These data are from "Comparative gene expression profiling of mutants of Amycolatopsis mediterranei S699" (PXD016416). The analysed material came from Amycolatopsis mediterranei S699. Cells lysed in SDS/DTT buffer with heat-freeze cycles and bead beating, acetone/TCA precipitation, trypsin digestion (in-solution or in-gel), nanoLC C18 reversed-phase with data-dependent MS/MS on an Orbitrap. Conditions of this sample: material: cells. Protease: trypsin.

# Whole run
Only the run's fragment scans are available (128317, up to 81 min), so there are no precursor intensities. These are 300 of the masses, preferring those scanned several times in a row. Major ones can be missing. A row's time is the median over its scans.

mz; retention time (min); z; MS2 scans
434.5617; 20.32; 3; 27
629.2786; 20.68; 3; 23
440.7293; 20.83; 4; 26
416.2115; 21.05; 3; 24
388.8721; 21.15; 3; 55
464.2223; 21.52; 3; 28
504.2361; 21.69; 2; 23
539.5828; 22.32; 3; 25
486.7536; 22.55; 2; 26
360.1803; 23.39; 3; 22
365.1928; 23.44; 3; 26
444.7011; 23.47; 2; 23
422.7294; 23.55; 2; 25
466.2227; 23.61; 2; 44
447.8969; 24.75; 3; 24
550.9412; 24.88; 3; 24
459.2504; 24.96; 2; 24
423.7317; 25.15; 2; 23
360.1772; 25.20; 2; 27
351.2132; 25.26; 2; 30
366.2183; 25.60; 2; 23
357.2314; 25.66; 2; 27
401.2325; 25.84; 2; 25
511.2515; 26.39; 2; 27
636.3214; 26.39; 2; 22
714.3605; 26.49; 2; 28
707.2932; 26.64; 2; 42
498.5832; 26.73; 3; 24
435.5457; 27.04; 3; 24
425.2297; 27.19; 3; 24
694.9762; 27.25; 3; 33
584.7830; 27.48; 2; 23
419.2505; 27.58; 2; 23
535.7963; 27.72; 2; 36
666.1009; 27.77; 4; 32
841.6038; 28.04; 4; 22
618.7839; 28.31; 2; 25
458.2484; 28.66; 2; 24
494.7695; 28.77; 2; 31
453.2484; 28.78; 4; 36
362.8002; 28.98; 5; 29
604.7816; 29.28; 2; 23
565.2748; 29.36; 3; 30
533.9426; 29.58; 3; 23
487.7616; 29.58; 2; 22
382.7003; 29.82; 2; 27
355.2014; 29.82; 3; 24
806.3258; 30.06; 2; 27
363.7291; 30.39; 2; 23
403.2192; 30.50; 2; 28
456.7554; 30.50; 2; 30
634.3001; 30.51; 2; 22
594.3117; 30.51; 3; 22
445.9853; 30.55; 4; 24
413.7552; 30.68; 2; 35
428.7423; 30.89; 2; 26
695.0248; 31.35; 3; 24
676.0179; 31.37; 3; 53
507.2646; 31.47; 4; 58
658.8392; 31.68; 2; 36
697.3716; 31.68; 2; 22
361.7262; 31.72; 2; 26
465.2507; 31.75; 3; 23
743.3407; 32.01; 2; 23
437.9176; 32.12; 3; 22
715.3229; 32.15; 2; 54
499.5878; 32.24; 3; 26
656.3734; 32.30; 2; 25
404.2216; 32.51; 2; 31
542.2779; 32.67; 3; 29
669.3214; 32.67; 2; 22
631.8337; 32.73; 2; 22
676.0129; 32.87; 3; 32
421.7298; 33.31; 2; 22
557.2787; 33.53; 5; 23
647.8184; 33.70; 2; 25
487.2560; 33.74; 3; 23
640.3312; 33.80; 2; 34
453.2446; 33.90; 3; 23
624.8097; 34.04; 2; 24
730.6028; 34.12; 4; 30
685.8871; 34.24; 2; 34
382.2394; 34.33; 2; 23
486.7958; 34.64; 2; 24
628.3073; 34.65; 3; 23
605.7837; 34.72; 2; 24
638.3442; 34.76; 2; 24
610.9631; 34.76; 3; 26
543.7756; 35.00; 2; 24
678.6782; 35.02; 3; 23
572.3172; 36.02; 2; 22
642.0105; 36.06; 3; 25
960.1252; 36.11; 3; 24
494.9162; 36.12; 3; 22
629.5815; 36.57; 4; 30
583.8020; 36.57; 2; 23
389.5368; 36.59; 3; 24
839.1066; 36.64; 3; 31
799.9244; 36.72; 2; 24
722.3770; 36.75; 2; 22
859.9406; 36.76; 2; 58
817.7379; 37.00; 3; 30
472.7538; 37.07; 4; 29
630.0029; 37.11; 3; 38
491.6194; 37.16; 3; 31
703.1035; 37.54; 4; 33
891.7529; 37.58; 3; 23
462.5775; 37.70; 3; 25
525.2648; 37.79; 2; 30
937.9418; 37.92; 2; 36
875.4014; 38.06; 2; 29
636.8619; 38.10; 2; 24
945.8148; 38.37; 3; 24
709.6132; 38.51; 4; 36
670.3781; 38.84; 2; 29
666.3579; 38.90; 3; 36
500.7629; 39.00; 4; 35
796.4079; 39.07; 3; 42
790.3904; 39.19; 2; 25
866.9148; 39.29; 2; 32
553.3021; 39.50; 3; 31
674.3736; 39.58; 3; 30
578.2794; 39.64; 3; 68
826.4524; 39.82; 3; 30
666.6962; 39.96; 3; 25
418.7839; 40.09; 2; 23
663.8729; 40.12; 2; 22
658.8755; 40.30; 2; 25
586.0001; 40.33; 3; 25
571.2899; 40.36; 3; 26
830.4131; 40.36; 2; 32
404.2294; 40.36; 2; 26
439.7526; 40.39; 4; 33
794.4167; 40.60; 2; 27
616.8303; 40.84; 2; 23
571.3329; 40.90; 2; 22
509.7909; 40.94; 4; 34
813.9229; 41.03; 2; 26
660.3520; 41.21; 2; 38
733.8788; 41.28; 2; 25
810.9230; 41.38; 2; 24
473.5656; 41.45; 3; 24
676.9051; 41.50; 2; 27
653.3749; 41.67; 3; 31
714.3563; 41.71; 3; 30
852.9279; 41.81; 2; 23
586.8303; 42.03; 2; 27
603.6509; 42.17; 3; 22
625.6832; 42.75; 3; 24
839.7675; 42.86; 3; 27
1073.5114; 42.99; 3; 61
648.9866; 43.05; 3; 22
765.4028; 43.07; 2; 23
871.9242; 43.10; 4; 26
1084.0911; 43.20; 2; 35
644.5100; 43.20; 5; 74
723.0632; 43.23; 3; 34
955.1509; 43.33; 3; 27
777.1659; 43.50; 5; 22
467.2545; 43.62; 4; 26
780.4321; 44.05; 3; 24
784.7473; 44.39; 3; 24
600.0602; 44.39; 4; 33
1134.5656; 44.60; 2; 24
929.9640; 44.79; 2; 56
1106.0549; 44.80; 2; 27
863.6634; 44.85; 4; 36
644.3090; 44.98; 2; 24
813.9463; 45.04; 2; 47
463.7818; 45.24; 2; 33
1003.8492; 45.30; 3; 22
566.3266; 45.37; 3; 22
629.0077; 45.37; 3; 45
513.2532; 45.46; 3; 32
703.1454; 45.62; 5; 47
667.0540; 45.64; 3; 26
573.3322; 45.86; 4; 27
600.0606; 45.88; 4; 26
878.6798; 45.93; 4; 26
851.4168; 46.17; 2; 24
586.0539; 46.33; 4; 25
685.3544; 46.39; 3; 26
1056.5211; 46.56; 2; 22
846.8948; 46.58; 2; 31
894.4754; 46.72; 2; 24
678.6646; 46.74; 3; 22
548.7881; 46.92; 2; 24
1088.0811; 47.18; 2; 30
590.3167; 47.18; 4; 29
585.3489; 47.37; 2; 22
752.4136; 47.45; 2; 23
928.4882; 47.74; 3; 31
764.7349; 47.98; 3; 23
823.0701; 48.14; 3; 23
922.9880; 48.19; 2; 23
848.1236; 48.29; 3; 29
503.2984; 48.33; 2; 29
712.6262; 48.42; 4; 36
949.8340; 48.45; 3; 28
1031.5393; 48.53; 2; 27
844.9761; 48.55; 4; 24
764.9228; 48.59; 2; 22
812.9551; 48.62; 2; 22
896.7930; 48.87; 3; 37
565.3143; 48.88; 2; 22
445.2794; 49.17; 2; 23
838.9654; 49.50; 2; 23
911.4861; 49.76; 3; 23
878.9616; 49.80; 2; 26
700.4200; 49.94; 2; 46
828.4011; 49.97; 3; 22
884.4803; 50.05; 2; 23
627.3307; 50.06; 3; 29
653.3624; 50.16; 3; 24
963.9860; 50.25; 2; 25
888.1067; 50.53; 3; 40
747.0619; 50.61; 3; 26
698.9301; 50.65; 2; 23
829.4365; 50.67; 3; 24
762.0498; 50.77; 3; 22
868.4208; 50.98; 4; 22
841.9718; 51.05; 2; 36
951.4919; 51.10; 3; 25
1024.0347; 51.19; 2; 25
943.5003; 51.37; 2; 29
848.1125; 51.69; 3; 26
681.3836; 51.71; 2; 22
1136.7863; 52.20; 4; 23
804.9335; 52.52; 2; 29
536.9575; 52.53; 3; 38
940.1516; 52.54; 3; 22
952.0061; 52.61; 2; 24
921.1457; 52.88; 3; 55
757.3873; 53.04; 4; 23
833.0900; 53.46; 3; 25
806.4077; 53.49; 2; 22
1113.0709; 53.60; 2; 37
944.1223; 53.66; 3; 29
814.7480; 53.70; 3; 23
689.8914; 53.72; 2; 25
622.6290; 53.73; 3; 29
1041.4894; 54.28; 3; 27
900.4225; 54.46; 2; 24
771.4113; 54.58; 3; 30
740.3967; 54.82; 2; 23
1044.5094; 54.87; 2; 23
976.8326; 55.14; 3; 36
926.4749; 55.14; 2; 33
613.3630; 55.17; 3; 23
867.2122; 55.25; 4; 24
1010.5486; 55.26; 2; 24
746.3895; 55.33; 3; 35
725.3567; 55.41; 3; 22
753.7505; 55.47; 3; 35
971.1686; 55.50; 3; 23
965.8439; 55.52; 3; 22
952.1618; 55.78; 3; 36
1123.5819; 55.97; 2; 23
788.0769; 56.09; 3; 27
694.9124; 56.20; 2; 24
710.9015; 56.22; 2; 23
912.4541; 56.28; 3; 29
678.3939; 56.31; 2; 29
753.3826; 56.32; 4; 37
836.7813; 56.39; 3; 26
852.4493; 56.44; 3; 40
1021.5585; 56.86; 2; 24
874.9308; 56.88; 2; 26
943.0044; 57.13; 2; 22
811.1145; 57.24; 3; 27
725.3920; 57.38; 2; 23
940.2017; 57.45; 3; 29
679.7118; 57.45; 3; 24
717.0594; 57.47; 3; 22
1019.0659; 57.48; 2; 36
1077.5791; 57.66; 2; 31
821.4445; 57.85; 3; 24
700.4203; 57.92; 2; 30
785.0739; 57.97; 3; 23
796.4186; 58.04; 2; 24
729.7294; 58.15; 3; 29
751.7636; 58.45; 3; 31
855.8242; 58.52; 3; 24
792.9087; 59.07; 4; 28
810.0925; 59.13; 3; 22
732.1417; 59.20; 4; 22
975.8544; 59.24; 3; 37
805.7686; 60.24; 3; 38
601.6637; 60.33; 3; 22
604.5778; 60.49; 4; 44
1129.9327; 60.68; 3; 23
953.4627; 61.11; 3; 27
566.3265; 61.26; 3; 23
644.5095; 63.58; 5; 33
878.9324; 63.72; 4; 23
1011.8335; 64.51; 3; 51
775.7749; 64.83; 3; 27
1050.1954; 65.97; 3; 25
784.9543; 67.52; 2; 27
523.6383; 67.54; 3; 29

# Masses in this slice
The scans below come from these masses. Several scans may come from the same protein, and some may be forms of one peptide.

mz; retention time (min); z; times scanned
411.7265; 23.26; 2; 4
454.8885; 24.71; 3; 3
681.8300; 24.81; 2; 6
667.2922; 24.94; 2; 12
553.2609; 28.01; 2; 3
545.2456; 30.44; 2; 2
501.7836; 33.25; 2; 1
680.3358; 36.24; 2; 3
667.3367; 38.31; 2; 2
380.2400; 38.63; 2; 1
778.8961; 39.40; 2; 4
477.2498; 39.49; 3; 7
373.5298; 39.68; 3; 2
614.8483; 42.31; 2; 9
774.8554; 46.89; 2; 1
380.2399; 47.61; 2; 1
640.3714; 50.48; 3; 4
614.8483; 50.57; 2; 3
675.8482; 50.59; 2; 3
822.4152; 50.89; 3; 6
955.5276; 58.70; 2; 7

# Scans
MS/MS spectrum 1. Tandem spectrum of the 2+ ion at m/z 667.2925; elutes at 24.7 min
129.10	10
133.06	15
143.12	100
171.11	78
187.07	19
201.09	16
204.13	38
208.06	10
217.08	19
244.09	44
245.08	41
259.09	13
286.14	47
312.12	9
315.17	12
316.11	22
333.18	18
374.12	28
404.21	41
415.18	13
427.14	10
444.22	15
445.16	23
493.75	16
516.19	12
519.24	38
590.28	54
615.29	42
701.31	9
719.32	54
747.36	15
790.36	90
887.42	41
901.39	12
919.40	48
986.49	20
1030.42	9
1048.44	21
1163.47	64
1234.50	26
First choice: VADEEAEADAEGK, probability 99%
Protein: DNA gyrase subunit B (gyrB, A0A9R0U4A8)
Explained peaks:
- 129.10: y1-H2O
- 143.12: a2
- 171.11: b2
- 187.07: internal AD
- 201.09: internal EA
- 204.13: y2
- 217.08: internal DE-CO
- 245.08: internal DE
- 259.09: internal EE
- 286.14: b3
- 315.17: y3-H2O
- 316.11: internal ADE
- 333.18: y3
- 374.12: internal DEE
- 404.21: y4
- 415.18: b4
- 445.16: internal ADEE
- 519.24: y5
- 590.28: y6
- 701.31: y7-H2O
- 719.32: y7
- 790.36: y8
- 901.39: y9-H2O
- 919.40: y9
- 1030.42: y10-H2O
- 1048.44: y10
- 1163.47: y11
- 1234.50: y12

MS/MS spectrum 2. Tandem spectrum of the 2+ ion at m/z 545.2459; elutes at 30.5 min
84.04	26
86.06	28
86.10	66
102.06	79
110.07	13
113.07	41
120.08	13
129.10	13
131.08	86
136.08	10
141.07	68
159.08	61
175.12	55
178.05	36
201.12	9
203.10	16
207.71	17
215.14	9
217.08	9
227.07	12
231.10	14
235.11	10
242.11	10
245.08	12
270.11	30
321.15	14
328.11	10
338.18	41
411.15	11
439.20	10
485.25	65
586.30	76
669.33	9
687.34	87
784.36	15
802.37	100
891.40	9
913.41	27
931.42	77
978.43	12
First choice: GTEDTTFYR, probability 99%
Protein: Maltooligosyl trehalose synthase (RAM_13175, A0A9R0NV42)
Explained peaks:
- 84.04: Imm-E-H2O
- 102.06: Imm-E
- 120.08: Imm-F
- 131.08: a2
- 136.08: Imm-Y
- 141.07: b2-H2O
- 159.08: b2
- 175.12: y1
- 203.10: internal TT
- 217.08: internal DT
- 227.07: internal ED-H2O
- 231.10: internal TE
- 245.08: internal ED
- 270.11: b3-H2O
- 321.15: y2-NH3
- 338.18: y2
- 485.25: y3
- 586.30: y4
- 669.33: y5-H2O
- 687.34: y5
- 784.36: y6-H2O
- 802.37: y6
- 913.41: y7-H2O
- 931.42: y7

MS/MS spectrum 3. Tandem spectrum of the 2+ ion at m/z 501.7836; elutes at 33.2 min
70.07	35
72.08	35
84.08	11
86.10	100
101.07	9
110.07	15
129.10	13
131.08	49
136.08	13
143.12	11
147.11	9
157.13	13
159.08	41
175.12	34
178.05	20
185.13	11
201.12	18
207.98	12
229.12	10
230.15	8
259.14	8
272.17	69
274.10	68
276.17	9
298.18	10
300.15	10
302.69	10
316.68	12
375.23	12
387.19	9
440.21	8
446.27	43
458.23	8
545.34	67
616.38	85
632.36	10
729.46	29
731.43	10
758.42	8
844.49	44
First choice: SADLAVAVTR, probability 99%
Protein: Maltooligosyl trehalose synthase (RAM_13175, A0A9R0NV42)
Explained peaks:
- 72.08: Imm-V
- 86.10: Imm-L/I
- 131.08: a2
- 157.13: internal LA-CO
- 159.08: b2
- 175.12: y1
- 185.13: internal LA
- 201.12: internal VT
- 229.12: internal DL
- 259.14: y2-NH3
- 274.10: b3
- 276.17: y2
- 300.15: internal ADL
- 375.23: y3
- 387.19: b4
- 440.21: b5-H2O
- 446.27: y4
- 458.23: b5
- 545.34: y5
- 616.38: y6
- 729.46: y7
- 844.49: y8

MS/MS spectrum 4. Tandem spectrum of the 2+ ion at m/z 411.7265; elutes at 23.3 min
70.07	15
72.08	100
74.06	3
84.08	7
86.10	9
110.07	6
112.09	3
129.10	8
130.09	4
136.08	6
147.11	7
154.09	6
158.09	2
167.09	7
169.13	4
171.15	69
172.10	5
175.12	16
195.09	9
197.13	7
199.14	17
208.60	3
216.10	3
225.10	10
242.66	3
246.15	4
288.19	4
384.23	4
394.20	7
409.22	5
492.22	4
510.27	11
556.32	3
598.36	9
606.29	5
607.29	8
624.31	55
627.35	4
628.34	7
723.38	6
First choice: VVNTYAR, probability 99%
Protein: DNA gyrase subunit B (gyrB, A0A9R0U4A8)
Explained peaks:
- 72.08: Imm-V
- 74.06: Imm-T
- 112.09: Imm-R-NH3
- 136.08: Imm-Y
- 158.09: y1-NH3
- 171.15: a2
- 175.12: y1
- 199.14: b2
- 216.10: internal NT
- 246.15: y2
- 409.22: y3
- 510.27: y4
- 606.29: y5-H2O
- 607.29: y5-NH3
- 624.31: y5
- 723.38: y6

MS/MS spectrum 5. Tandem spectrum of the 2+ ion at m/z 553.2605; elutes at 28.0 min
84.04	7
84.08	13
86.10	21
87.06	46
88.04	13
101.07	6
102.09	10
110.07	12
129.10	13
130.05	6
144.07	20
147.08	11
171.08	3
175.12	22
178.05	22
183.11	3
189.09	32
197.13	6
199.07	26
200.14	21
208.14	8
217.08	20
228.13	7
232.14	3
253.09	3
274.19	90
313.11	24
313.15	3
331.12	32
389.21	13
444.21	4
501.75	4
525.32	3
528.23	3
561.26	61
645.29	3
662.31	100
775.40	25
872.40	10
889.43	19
First choice: DTNLTGDDVR, probability 99%
Protein: DNA gyrase subunit B (gyrB, A0A9R0U4A8)
Explained peaks:
- 86.10: Imm-L/I
- 87.06: Imm-N
- 88.04: a1
- 175.12: y1
- 189.09: a2
- 199.07: b2-H2O
- 200.14: internal NL-CO
- 217.08: b2
- 228.13: internal NL
- 274.19: y2
- 313.11: b3-H2O
- 331.12: b3
- 389.21: y3
- 444.21: b4
- 528.23: b5-NH3
- 561.26: y5
- 645.29: y6-NH3
- 662.31: y6
- 775.40: y7
- 872.40: y8-NH3
- 889.43: y8

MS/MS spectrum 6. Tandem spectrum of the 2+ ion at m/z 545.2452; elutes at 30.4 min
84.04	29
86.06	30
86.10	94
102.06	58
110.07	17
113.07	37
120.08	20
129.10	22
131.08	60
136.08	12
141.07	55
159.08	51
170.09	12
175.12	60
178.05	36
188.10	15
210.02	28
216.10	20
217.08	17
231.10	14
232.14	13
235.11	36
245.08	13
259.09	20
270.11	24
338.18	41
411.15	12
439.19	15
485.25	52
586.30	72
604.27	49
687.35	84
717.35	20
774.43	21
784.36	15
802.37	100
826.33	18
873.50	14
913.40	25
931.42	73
Same precursor as scan 2 and at about the same time. Recurring here: scan 2's b2, y1, y2, y3, y4, y5, y6 and y7.
First choice: GTEDTTFYR, probability 99%
Protein: Maltooligosyl trehalose synthase (RAM_13175, A0A9R0NV42)
Explained peaks:
- 84.04: Imm-E-H2O
- 102.06: Imm-E
- 120.08: Imm-F
- 131.08: a2
- 136.08: Imm-Y
- 141.07: b2-H2O
- 159.08: b2
- 175.12: y1
- 217.08: internal DT
- 231.10: internal TE
- 245.08: internal ED
- 270.11: b3-H2O
- 338.18: y2
- 485.25: y3
- 586.30: y4
- 687.35: y5
- 784.36: y6-H2O
- 802.37: y6
- 913.40: y7-H2O
- 931.42: y7

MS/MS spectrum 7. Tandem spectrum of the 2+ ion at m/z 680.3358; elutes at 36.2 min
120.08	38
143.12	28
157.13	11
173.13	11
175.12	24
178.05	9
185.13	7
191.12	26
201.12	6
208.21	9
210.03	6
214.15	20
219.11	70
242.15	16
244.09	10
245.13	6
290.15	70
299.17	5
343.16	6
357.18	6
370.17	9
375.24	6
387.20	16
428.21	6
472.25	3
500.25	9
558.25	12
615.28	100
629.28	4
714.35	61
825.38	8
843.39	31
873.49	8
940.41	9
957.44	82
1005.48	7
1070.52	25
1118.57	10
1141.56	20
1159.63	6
First choice: FAALNEVGGNPDR, probability 99%
Protein: Maltooligosyl trehalose synthase (RAM_13175, A0A9R0NV42)
Explained peaks:
- 120.08: Imm-F
- 157.13: internal AL-CO
- 175.12: y1
- 185.13: internal AL
- 191.12: a2
- 219.11: b2
- 244.09: internal NE
- 290.15: b3
- 299.17: internal ALN
- 343.16: internal NEV
- 357.18: internal LNE
- 370.17: y3-NH3
- 428.21: internal ALNE
- 500.25: b5-NH3
- 615.28: y6
- 714.35: y7
- 825.38: y8-H2O
- 843.39: y8
- 940.41: y9-NH3
- 957.44: y9
- 1070.52: b11
- 1141.56: y11

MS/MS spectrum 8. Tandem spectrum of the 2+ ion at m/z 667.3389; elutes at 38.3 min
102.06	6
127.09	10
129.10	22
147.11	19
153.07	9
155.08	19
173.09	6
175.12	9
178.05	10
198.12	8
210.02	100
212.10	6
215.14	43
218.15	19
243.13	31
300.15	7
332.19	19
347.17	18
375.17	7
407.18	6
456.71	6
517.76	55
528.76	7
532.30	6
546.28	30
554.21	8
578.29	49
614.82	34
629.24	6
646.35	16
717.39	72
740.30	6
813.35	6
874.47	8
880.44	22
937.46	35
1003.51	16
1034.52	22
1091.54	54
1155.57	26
First choice: IEGPGYANSLGQK, probability 99%
Protein: Maltooligosyl trehalose synthase (RAM_13175, A0A9R0NV42)
Explained peaks:
- 102.06: Imm-E
- 127.09: internal GP-CO
- 129.10: y1-H2O
- 147.11: y1
- 155.08: internal GP
- 212.10: internal GPG
- 215.14: a2
- 243.13: b2
- 300.15: b3
- 332.19: y3
- 375.17: internal GPGY
- 517.76: y10++
- 532.30: y5
- 546.28: y11++
- 646.35: y6
- 717.39: y7
- 880.44: y8
- 937.46: y9
- 1034.52: y10
- 1091.54: y11

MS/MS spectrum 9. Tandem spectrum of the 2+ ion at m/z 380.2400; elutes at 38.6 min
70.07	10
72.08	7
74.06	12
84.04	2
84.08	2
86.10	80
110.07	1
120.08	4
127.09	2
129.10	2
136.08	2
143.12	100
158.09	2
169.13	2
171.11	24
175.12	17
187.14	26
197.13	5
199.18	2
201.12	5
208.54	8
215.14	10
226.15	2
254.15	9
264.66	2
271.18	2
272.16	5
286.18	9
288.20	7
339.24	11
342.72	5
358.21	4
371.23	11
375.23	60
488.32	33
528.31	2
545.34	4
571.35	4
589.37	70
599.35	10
First choice: GLTLSLR, probability 99%
Protein: DNA gyrase subunit B (gyrB, A0A9R0U4A8)
Explained peaks:
- 74.06: Imm-T
- 86.10: Imm-L/I
- 143.12: a2
- 158.09: y1-NH3
- 171.11: b2
- 175.12: y1
- 187.14: internal LT-CO
- 197.13: internal LT-H2O
- 201.12: internal LS
- 215.14: internal LT
- 254.15: b3-H2O
- 271.18: y2-NH3
- 272.16: b3
- 286.18: y5-H2O++
- 288.20: y2
- 342.72: y6-H2O++
- 358.21: y3-NH3
- 371.23: precursor-H2O++
- 375.23: y3
- 488.32: y4
- 589.37: y5

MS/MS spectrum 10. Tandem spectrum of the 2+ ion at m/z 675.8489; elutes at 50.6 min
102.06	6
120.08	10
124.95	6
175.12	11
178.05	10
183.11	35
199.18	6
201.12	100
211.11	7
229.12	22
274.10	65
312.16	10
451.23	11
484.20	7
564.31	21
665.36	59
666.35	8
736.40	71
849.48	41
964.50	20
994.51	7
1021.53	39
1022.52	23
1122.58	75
First choice: EVTGDLATLFER, probability 99%
Protein: Maltooligosyl trehalose synthase (RAM_13175, A0A9R0NV42)
Explained peaks:
- 102.06: a1
- 120.08: Imm-F
- 175.12: y1
- 201.12: a2
- 211.11: b2-H2O
- 229.12: b2
- 274.10: internal TGD
- 312.16: b3-H2O
- 451.23: y3
- 484.20: b5-H2O
- 564.31: y4
- 665.36: y5
- 736.40: y6
- 849.48: y7
- 1021.53: y9
- 1122.58: y10

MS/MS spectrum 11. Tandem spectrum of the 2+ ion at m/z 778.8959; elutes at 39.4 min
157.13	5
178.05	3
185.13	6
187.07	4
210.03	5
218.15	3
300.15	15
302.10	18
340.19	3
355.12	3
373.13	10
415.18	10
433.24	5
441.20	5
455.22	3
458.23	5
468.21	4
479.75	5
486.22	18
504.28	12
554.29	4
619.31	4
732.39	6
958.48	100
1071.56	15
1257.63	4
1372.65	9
First choice: IADGELPEIDASGAAK, probability 99%
Protein: Maltooligosyl trehalose synthase (RAM_13175, A0A9R0NV42)
Explained peaks:
- 157.13: a2
- 185.13: b2
- 187.07: internal AD
- 218.15: y2
- 300.15: b3
- 302.10: internal DGE
- 373.13: internal ADGE
- 415.18: internal DGEL
- 433.24: y5
- 458.23: a5
- 468.21: b5-H2O
- 479.75: y10++
- 486.22: b5
- 504.28: y6
- 619.31: y7
- 732.39: y8
- 958.48: y10
- 1071.56: y11
- 1257.63: y13
- 1372.65: y14

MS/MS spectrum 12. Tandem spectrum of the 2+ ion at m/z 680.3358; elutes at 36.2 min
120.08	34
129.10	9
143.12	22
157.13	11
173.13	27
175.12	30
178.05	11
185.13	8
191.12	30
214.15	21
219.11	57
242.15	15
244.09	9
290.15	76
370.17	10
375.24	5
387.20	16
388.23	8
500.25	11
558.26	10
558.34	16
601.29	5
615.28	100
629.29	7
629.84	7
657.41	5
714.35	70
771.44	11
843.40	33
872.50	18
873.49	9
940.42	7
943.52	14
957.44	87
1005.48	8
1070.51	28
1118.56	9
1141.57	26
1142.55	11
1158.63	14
Same precursor as scan 7 and at about the same time. Recurring here: scan 7's b3, b11, y1, y6, y7, y8, y9 and y11.
First choice: FAALNEVGGNPDR, probability 99%
Protein: Maltooligosyl trehalose synthase (RAM_13175, A0A9R0NV42)
Explained peaks:
- 120.08: Imm-F
- 157.13: internal AL-CO
- 175.12: y1
- 185.13: internal AL
- 191.12: a2
- 219.11: b2
- 244.09: internal NE
- 290.15: b3
- 370.17: y3-NH3
- 387.20: y3
- 500.25: b5-NH3
- 558.26: y5
- 615.28: y6
- 629.29: b6-NH3
- 714.35: y7
- 843.40: y8
- 940.42: y9-NH3
- 957.44: y9
- 1070.51: b11
- 1141.57: y11

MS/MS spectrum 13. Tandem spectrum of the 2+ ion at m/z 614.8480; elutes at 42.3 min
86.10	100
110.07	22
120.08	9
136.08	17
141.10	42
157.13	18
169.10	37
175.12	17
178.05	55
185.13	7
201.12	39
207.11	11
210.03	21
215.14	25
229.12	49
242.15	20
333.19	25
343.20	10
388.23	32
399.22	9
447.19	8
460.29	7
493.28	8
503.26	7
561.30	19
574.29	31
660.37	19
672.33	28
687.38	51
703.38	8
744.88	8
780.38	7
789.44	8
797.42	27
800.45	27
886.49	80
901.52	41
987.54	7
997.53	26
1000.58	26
First choice: VEVTLLADGGVR, probability 99%
Protein: DNA gyrase subunit B (gyrB, A0A9R0U4A8)
Explained peaks:
- 86.10: Imm-L/I
- 157.13: internal LA-CO
- 175.12: y1
- 185.13: internal LA
- 201.12: a2
- 215.14: internal TL
- 229.12: b2
- 388.23: y4
- 503.26: y5
- 574.29: y6
- 687.38: y7
- 800.45: y8
- 1000.58: y10
Probably mixed in: AGLTPSELATLR (2+, m/z 614.85): b3 242.15, b4 343.20, y4 460.29, y7 789.44, y8 886.49, y9 987.54

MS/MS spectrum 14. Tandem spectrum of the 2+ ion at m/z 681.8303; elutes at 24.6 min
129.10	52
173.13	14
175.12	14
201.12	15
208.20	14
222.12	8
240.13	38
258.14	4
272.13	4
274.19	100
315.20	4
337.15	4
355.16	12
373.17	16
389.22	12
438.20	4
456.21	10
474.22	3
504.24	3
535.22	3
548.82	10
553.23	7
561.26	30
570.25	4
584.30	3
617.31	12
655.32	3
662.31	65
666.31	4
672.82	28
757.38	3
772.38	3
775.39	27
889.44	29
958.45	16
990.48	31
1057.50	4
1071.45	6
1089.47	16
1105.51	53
Against scan 5, this peptide measures about 257.14 Da heavier. Recurring here: scan 5's y1, y2, y3, y5, y6, y7 and y8. Moved by the same mass: that scan's b2 to 474.22 (b4 here).
First choice: EKDTNLTGDDVR, probability 99%
Protein: DNA gyrase subunit B (gyrB, A0A9R0U4A8)
Explained peaks:
- 175.12: y1
- 240.13: b2-H2O
- 258.14: b2
- 274.19: y2
- 355.16: b3-H2O
- 373.17: b3
- 389.22: y3
- 456.21: b4-H2O
- 474.22: b4
- 504.24: y4
- 561.26: y5
- 570.25: b5-H2O
- 617.31: y11++
- 662.31: y6
- 672.82: precursor-H2O++
- 757.38: y7-H2O
- 775.39: y7
- 889.44: y8
- 990.48: y9
- 1071.45: b10-H2O
- 1089.47: b10
- 1105.51: y10

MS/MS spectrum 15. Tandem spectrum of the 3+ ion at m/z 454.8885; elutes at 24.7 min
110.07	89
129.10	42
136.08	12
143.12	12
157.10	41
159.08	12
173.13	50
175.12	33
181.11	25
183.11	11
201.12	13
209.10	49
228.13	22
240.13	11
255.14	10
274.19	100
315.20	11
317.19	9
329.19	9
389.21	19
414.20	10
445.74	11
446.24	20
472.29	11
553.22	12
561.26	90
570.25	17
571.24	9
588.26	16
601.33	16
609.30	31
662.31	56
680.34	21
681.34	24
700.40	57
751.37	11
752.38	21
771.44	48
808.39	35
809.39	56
The same neutral mass as scan 14, in a different charge state and at about the same time. Recurring here: that scan's y1, y2, y3, y5 and y6.
First choice: EKDTNLTGDDVR, probability 99%
Protein: DNA gyrase subunit B (gyrB, A0A9R0U4A8)
Explained peaks:
- 175.12: y1
- 240.13: b2-H2O
- 274.19: y2
- 389.21: y3
- 561.26: y5
- 570.25: b5-H2O
- 571.24: b5-NH3
- 588.26: b5
- 662.31: y6
Probably mixed in: VGAAYEAAR (2+, m/z 454.24): b2 157.10, b3 228.13, y3 317.19, y4 446.24, y5 609.30, y6 680.34, y7 751.37, y8 808.39

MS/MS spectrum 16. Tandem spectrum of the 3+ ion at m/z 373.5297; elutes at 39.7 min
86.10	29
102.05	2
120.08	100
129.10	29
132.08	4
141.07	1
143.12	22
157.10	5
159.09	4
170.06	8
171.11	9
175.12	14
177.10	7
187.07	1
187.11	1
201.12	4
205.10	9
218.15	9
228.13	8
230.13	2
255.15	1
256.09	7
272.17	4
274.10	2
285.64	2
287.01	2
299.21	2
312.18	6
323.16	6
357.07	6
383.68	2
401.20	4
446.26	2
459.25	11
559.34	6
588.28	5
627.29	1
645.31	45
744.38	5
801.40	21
First choice: FGLGVGEFHR, probability 99%
Protein: Maltooligosyl trehalose synthase (RAM_13175, A0A9R0NV42)
Explained peaks:
- 86.10: Imm-L/I
- 102.05: Imm-E
- 120.08: Imm-F
- 129.10: internal GV-CO
- 143.12: internal GL-CO
- 157.10: internal GV
- 171.11: internal GL
- 175.12: y1
- 177.10: a2
- 187.07: internal GE
- 205.10: b2
- 228.13: internal GLG
- 230.13: y3++
- 285.64: y4-H2O++
- 312.18: y2
- 323.16: y5++
- 401.20: y7++
- 459.25: y3
- 588.28: y4
- 627.29: y5-H2O
- 645.31: y5
- 744.38: y6
- 801.40: y7

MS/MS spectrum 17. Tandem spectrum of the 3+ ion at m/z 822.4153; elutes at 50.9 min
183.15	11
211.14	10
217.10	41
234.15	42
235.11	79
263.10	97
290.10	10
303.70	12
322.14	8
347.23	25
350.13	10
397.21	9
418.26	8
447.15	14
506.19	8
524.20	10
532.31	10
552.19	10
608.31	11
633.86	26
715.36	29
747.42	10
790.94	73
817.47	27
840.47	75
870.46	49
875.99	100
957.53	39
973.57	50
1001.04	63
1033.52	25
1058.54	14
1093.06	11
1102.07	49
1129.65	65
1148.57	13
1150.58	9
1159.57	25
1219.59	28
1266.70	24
First choice: FDSDSYAVSGGLHGVGVSVVNALSK, probability 99%
Protein: DNA gyrase subunit B (gyrB, A0A9R0U4A8)
Explained peaks:
- 234.15: y2
- 235.11: a2
- 263.10: b2
- 290.10: internal SDS
- 322.14: a3
- 347.23: y3
- 350.13: b3
- 418.26: y4
- 447.15: b4-H2O
- 524.20: a5
- 532.31: y5
- 552.19: b5
- 633.86: y13++
- 747.42: y16++
- 790.94: y17++
- 817.47: y8
- 840.47: y18++
- 875.99: y19++
- 957.53: y20++
- 973.57: y10
- 1001.04: y21++
- 1058.54: y22++
- 1093.06: y23-H2O++
- 1102.07: y23++
- 1129.65: y12
- 1150.58: y24-H2O++
- 1159.57: y24++
- 1266.70: y13

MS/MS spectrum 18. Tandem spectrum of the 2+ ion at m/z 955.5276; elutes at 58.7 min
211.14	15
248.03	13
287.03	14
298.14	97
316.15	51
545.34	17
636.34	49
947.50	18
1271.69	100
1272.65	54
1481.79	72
First choice: DTVLPLPAGVWTDVLTGR, probability 90%
Protein: Maltooligosyl trehalose synthase (RAM_13175, A0A9R0NV42)
Explained peaks:
- 211.14: internal LP
- 298.14: b3-H2O
- 316.15: b3
- 545.34: y5
- 636.34: y12++
- 947.50: y8
- 1271.69: y12
- 1481.79: y14

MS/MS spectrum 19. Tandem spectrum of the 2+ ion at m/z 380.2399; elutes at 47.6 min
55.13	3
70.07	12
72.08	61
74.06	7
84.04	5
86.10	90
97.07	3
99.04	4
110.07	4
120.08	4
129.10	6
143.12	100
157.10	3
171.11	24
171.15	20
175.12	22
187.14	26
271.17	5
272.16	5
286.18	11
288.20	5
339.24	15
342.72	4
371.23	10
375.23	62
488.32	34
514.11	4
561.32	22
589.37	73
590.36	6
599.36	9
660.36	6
The same precursor as scan 9, but 9 min later. Recurring here: that scan's b2, b3, y1, y2, y3, y4 and y5.
First choice: GLTLSLR, probability 99%
Protein: DNA gyrase subunit B (gyrB, A0A9R0U4A8)
Explained peaks:
- 74.06: Imm-T
- 86.10: Imm-L/I
- 143.12: a2
- 171.11: b2
- 175.12: y1
- 271.17: y2-NH3
- 272.16: b3
- 286.18: y5-H2O++
- 288.20: y2
- 342.72: y6-H2O++
- 371.23: precursor-H2O++
- 375.23: y3
- 488.32: y4
- 589.37: y5

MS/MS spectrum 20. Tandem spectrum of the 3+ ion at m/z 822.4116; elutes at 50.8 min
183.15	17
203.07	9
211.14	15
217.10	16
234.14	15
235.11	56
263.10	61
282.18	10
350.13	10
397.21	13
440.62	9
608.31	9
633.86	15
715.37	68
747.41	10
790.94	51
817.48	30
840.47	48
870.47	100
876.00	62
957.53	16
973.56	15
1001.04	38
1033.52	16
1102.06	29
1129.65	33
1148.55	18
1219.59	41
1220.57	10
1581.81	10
Same precursor as scan 17 and at about the same time. Recurring here: scan 17's y13++, y16++, y17++, y18++, y19++, y20++, y21++ and y23++.
First choice: FDSDSYAVSGGLHGVGVSVVNALSK, probability 99%
Protein: DNA gyrase subunit B (gyrB, A0A9R0U4A8)
Explained peaks:
- 203.07: internal DS
- 234.14: y2
- 235.11: a2
- 263.10: b2
- 350.13: b3
- 633.86: y13++
- 747.41: y16++
- 790.94: y17++
- 817.48: y8
- 840.47: y18++
- 876.00: y19++
- 957.53: y20++
- 973.56: y10
- 1001.04: y21++
- 1102.06: y23++
- 1129.65: y12

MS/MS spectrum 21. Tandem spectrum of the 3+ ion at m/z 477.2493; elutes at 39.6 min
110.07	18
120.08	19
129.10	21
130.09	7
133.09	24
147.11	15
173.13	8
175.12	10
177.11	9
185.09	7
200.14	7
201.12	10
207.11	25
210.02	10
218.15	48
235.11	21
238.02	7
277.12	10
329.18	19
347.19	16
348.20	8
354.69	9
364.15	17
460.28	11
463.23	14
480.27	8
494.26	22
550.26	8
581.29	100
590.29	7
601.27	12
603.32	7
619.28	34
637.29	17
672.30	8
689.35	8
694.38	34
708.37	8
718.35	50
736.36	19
First choice: DPIHSSVISFEAK, probability 99%
Protein: DNA gyrase subunit B (gyrB, A0A9R0U4A8)
Explained peaks:
- 110.07: Imm-H
- 120.08: Imm-F
- 129.10: y1-H2O
- 130.09: y1-NH3
- 147.11: y1
- 185.09: a2
- 200.14: y2-H2O
- 201.12: y2-NH3
- 207.11: internal SF-CO
- 218.15: y2
- 235.11: internal SF
- 277.12: internal FE
- 329.18: y3-H2O
- 347.19: y3
- 348.20: internal PIH
- 364.15: internal SFE
- 463.23: b4
- 494.26: y4
- 550.26: b5
- 581.29: y5
- 619.28: b6-H2O
- 637.29: b6
- 694.38: y6
- 708.37: a7
- 718.35: b7-H2O
- 736.36: b7

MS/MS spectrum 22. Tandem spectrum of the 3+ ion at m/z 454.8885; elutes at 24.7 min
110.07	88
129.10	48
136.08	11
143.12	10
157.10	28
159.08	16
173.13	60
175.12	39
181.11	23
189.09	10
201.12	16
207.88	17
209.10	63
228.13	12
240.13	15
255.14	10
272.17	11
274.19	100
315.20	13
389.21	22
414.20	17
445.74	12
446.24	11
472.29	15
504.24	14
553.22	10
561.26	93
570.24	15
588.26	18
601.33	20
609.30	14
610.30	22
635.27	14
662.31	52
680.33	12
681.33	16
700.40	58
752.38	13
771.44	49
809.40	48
Same precursor as scan 15 and at about the same time. Recurring here: scan 15's b5, y1, y2, y3, y5 and y6.
First choice: EKDTNLTGDDVR, probability 99%
Protein: DNA gyrase subunit B (gyrB, A0A9R0U4A8)
Explained peaks:
- 175.12: y1
- 240.13: b2-H2O
- 274.19: y2
- 389.21: y3
- 504.24: y4
- 561.26: y5
- 588.26: b5
- 662.31: y6

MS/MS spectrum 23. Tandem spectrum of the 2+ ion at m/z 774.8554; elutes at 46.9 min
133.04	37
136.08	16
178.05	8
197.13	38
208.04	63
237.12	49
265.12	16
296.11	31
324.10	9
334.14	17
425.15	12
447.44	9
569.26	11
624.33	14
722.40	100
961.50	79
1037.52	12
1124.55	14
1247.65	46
First choice: TYC[+57.0215]YPGGLEDFVK, probability 90%
Protein: DNA gyrase subunit B (gyrB, A0A9R0U4A8)
Explained peaks:
- 133.04: Imm-C(cam)
- 136.08: Imm-Y
- 237.12: a2
- 265.12: b2
- 425.15: b3
- 569.26: internal PGGLED
- 961.50: y9
- 1124.55: y10

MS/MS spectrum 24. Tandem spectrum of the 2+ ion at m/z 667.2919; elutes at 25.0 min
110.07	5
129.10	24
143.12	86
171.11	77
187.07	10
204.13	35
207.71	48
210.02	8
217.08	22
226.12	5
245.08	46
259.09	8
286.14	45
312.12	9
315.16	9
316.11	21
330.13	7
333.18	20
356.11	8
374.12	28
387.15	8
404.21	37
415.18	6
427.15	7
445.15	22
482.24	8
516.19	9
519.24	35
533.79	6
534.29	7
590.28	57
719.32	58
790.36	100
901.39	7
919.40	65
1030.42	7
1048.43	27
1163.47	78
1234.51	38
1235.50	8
Same precursor as scan 1 and at about the same time. Shared peaks include that scan's y4, y5, y6, y7, y8, y9, y11 and y12.
First choice: VADEEAEADAEGK, probability 99%
Protein: DNA gyrase subunit B (gyrB, A0A9R0U4A8)
Explained peaks:
- 129.10: y1-H2O
- 143.12: a2
- 171.11: b2
- 187.07: internal AD
- 204.13: y2
- 217.08: internal DE-CO
- 245.08: internal DE
- 259.09: internal EE
- 286.14: b3
- 312.12: internal EEA-H2O
- 315.16: y3-H2O
- 316.11: internal ADE
- 330.13: internal EEA
- 333.18: y3
- 356.11: internal DEE-H2O
- 374.12: internal DEE
- 387.15: internal AEAD
- 404.21: y4
- 415.18: b4
- 445.15: internal ADEE
- 519.24: y5
- 590.28: y6
- 719.32: y7
- 790.36: y8
- 901.39: y9-H2O
- 919.40: y9
- 1163.47: y11
- 1234.51: y12

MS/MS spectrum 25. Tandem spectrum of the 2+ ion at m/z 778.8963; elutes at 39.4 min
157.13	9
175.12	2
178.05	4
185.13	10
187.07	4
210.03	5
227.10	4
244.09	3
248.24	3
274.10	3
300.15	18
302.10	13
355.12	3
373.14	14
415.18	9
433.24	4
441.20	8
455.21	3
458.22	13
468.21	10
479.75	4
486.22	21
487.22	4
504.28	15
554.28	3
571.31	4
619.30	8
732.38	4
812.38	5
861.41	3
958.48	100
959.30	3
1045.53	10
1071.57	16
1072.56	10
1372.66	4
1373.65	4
The same precursor as scan 11 and at about the same time. Shared peaks include that scan's y5, y6, y7, y8, y10, y10++, y11 and y14.
First choice: IADGELPEIDASGAAK, probability 99%
Protein: Maltooligosyl trehalose synthase (RAM_13175, A0A9R0NV42)
Explained peaks:
- 157.13: a2
- 185.13: b2
- 187.07: internal AD
- 227.10: internal PE
- 274.10: internal DAS
- 300.15: b3
- 302.10: internal DGE
- 373.14: internal ADGE
- 415.18: internal DGEL
- 433.24: y5
- 455.21: internal PEID
- 458.22: a5
- 468.21: b5-H2O
- 479.75: y10++
- 486.22: b5
- 504.28: y6
- 619.30: y7
- 732.38: y8
- 958.48: y10
- 1071.57: y11
- 1372.66: y14

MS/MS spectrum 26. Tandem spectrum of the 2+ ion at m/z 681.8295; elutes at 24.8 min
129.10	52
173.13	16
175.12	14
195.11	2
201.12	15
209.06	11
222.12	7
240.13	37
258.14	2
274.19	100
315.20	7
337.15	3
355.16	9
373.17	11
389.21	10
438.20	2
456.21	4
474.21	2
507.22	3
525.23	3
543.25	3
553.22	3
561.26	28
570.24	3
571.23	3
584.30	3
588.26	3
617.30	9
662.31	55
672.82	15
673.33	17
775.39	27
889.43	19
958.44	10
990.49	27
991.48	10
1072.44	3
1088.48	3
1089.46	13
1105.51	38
The same neutral mass as scan 15, in a different charge state and at about the same time. Recurring here: that scan's b5, y1, y2, y3, y5 and y6.
First choice: EKDTNLTGDDVR, probability 99%
Protein: DNA gyrase subunit B (gyrB, A0A9R0U4A8)
Explained peaks:
- 175.12: y1
- 240.13: b2-H2O
- 258.14: b2
- 274.19: y2
- 355.16: b3-H2O
- 373.17: b3
- 389.21: y3
- 456.21: b4-H2O
- 474.21: b4
- 543.25: y5-H2O
- 561.26: y5
- 570.24: b5-H2O
- 571.23: b5-NH3
- 588.26: b5
- 617.30: y11++
- 662.31: y6
- 672.82: precursor-H2O++
- 775.39: y7
- 889.43: y8
- 990.49: y9
- 1072.44: b10-NH3
- 1088.48: y10-NH3
- 1089.46: b10
- 1105.51: y10

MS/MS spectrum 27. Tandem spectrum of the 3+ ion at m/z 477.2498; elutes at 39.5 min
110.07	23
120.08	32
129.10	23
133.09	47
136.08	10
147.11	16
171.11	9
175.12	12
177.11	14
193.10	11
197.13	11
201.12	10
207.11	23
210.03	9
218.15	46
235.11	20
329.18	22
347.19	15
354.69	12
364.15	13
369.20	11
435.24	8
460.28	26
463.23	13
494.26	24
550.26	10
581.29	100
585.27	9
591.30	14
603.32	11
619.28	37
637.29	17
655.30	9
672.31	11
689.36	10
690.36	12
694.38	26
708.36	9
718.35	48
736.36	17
The same precursor as scan 21 and at about the same time. The peaks in common include that scan's b6, b7, y1, y2, y3, y4, y5 and y6.
First choice: DPIHSSVISFEAK, probability 99%
Protein: DNA gyrase subunit B (gyrB, A0A9R0U4A8)
Explained peaks:
- 110.07: Imm-H
- 120.08: Imm-F
- 129.10: y1-H2O
- 147.11: y1
- 201.12: y2-NH3
- 207.11: internal SF-CO
- 218.15: y2
- 235.11: internal SF
- 329.18: y3-H2O
- 347.19: y3
- 364.15: internal SFE
- 463.23: b4
- 494.26: y4
- 550.26: b5
- 581.29: y5
- 619.28: b6-H2O
- 637.29: b6
- 694.38: y6
- 718.35: b7-H2O
- 736.36: b7

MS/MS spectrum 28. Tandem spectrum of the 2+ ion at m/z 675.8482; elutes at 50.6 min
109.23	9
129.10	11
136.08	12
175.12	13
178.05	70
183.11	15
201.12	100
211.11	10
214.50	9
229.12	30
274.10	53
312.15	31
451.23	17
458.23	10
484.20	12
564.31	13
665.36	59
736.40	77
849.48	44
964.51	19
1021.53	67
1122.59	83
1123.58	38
The same precursor as scan 10 and at about the same time. Shared peaks include scan 10's y1, y3, y4, y5, y6, y7, y9 and y10.
First choice: EVTGDLATLFER, probability 99%
Protein: Maltooligosyl trehalose synthase (RAM_13175, A0A9R0NV42)
Explained peaks:
- 175.12: y1
- 201.12: a2
- 211.11: b2-H2O
- 229.12: b2
- 274.10: internal TGD
- 312.15: b3-H2O
- 451.23: y3
- 484.20: b5-H2O
- 564.31: y4
- 665.36: y5
- 736.40: y6
- 849.48: y7
- 964.51: y8
- 1021.53: y9
- 1122.59: y10

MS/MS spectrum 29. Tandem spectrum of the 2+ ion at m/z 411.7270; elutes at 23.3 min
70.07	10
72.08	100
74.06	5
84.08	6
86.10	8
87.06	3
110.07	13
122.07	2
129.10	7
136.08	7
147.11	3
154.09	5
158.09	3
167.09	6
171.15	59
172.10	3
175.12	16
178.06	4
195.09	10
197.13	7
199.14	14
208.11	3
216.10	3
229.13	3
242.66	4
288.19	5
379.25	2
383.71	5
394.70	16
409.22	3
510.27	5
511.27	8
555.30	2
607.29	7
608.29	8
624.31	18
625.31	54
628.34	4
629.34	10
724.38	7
The same precursor as scan 4 and at about the same time. Shared peaks include that scan's b2, y1, y3, y4 and y5.
First choice: VVNTYAR, probability 99%
Protein: DNA gyrase subunit B (gyrB, A0A9R0U4A8)
Explained peaks:
- 72.08: Imm-V
- 74.06: Imm-T
- 87.06: Imm-N
- 136.08: Imm-Y
- 158.09: y1-NH3
- 171.15: a2
- 175.12: y1
- 199.14: b2
- 216.10: internal NT
- 229.13: y2-NH3
- 409.22: y3
- 510.27: y4
- 624.31: y5

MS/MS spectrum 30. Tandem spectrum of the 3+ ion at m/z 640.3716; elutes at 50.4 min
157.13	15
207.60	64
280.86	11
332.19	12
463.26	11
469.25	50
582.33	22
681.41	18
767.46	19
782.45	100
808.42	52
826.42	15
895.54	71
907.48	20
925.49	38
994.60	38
First choice: EQKPTLEVVLTVLHAGGK, probability 99%
Protein: DNA gyrase subunit B (gyrB, A0A9R0U4A8)
Explained peaks:
- 332.19: y4
- 463.26: b8++
- 469.25: y5
- 582.33: y6
- 681.41: y7
- 767.46: y15++
- 782.45: y8
- 808.42: b7-H2O
- 826.42: b7
- 895.54: y9
- 907.48: b8-H2O
- 925.49: b8
- 994.60: y10

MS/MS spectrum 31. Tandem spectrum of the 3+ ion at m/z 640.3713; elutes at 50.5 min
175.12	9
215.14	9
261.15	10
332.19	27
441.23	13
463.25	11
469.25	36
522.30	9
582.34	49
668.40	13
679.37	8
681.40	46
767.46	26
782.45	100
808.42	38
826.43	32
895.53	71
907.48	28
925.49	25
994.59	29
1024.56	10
The same precursor as scan 30 and at about the same time. Recurring here: that scan's y4, y5, y6, y7, y8, y9, y10 and y15++.
First choice: EQKPTLEVVLTVLHAGGK, probability 99%
Protein: DNA gyrase subunit B (gyrB, A0A9R0U4A8)
Explained peaks:
- 215.14: internal TL
- 261.15: y3
- 332.19: y4
- 441.23: internal PTLE
- 463.25: b8++
- 469.25: y5
- 582.34: y6
- 668.40: y13++
- 679.37: b6-H2O
- 681.40: y7
- 767.46: y15++
- 782.45: y8
- 808.42: b7-H2O
- 826.43: b7
- 895.53: y9
- 907.48: b8-H2O
- 925.49: b8
- 994.59: y10
- 1024.56: b9

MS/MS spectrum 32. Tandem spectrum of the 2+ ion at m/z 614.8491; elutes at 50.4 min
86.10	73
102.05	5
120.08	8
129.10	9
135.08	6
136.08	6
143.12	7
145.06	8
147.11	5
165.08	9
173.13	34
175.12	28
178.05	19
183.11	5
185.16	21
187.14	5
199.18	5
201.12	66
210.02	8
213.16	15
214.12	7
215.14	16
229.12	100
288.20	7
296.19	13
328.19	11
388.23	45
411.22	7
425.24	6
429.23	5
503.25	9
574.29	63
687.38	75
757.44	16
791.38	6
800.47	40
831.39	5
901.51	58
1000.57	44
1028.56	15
The same precursor as scan 13, but 8 min later. The peaks in common include that scan's b2, y1, y4, y5, y6, y7, y8 and y10.
First choice: VEVTLLADGGVR, probability 99%
Protein: DNA gyrase subunit B (gyrB, A0A9R0U4A8)
Explained peaks:
- 86.10: Imm-L/I
- 102.05: Imm-E
- 175.12: y1
- 187.14: internal TL-CO
- 201.12: a2
- 214.12: internal GGV
- 215.14: internal TL
- 229.12: b2
- 328.19: b3
- 388.23: y4
- 411.22: b4-H2O
- 429.23: b4
- 503.25: y5
- 574.29: y6
- 687.38: y7
- 800.47: y8
- 901.51: y9
- 1000.57: y10

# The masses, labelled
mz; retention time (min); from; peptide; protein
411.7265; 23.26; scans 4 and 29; VVNTYAR; gyrB
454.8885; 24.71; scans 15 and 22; EKDTNLTGDDVR; gyrB
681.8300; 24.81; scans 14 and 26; EKDTNLTGDDVR; gyrB
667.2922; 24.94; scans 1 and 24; VADEEAEADAEGK; gyrB
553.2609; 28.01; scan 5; DTNLTGDDVR; gyrB
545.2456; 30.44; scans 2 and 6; GTEDTTFYR; Maltooligosyl trehalose synthase (A0A9R0NV42)
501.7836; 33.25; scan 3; SADLAVAVTR; Maltooligosyl trehalose synthase (A0A9R0NV42)
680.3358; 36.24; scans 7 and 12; FAALNEVGGNPDR; Maltooligosyl trehalose synthase (A0A9R0NV42)
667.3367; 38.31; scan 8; IEGPGYANSLGQK; Maltooligosyl trehalose synthase (A0A9R0NV42)
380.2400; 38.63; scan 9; GLTLSLR; gyrB
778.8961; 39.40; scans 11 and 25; IADGELPEIDASGAAK; Maltooligosyl trehalose synthase (A0A9R0NV42)
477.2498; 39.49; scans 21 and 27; DPIHSSVISFEAK; gyrB
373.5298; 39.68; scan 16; FGLGVGEFHR; Maltooligosyl trehalose synthase (A0A9R0NV42)
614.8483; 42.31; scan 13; VEVTLLADGGVR; gyrB
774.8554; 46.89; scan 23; TYC[+57.0215]YPGGLEDFVK; gyrB
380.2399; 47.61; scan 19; GLTLSLR; gyrB
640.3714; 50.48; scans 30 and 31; EQKPTLEVVLTVLHAGGK; gyrB
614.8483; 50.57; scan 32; VEVTLLADGGVR; gyrB
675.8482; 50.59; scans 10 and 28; EVTGDLATLFER; Maltooligosyl trehalose synthase (A0A9R0NV42)
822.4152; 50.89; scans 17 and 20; FDSDSYAVSGGLHGVGVSVVNALSK; gyrB
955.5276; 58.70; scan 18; DTVLPLPAGVWTDVLTGR; Maltooligosyl trehalose synthase (A0A9R0NV42)

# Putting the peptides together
- Scans 1, 4, 5, 9, 13, 14, 15, 17, 19, 20, 21, 22, 23, 24, 26, 27, 29, 30, 31 and 32: 10 peptides of DNA gyrase subunit B (gyrB, A0A9R0U4A8). These scans cover residues 61-72, 88-130, 200-206, 210-222, 230-242, 249-261, 307-313 and 320-331 of its 655 residues.
- Scans 2, 3, 6, 7, 8, 10, 11, 12, 16, 18, 25 and 28: 8 peptides of Maltooligosyl trehalose synthase (RAM_13175, A0A9R0NV42). These scans cover residues 421-429, 433-455, 585-597, 641-656, 696-705 and 718-747 of its 758 residues.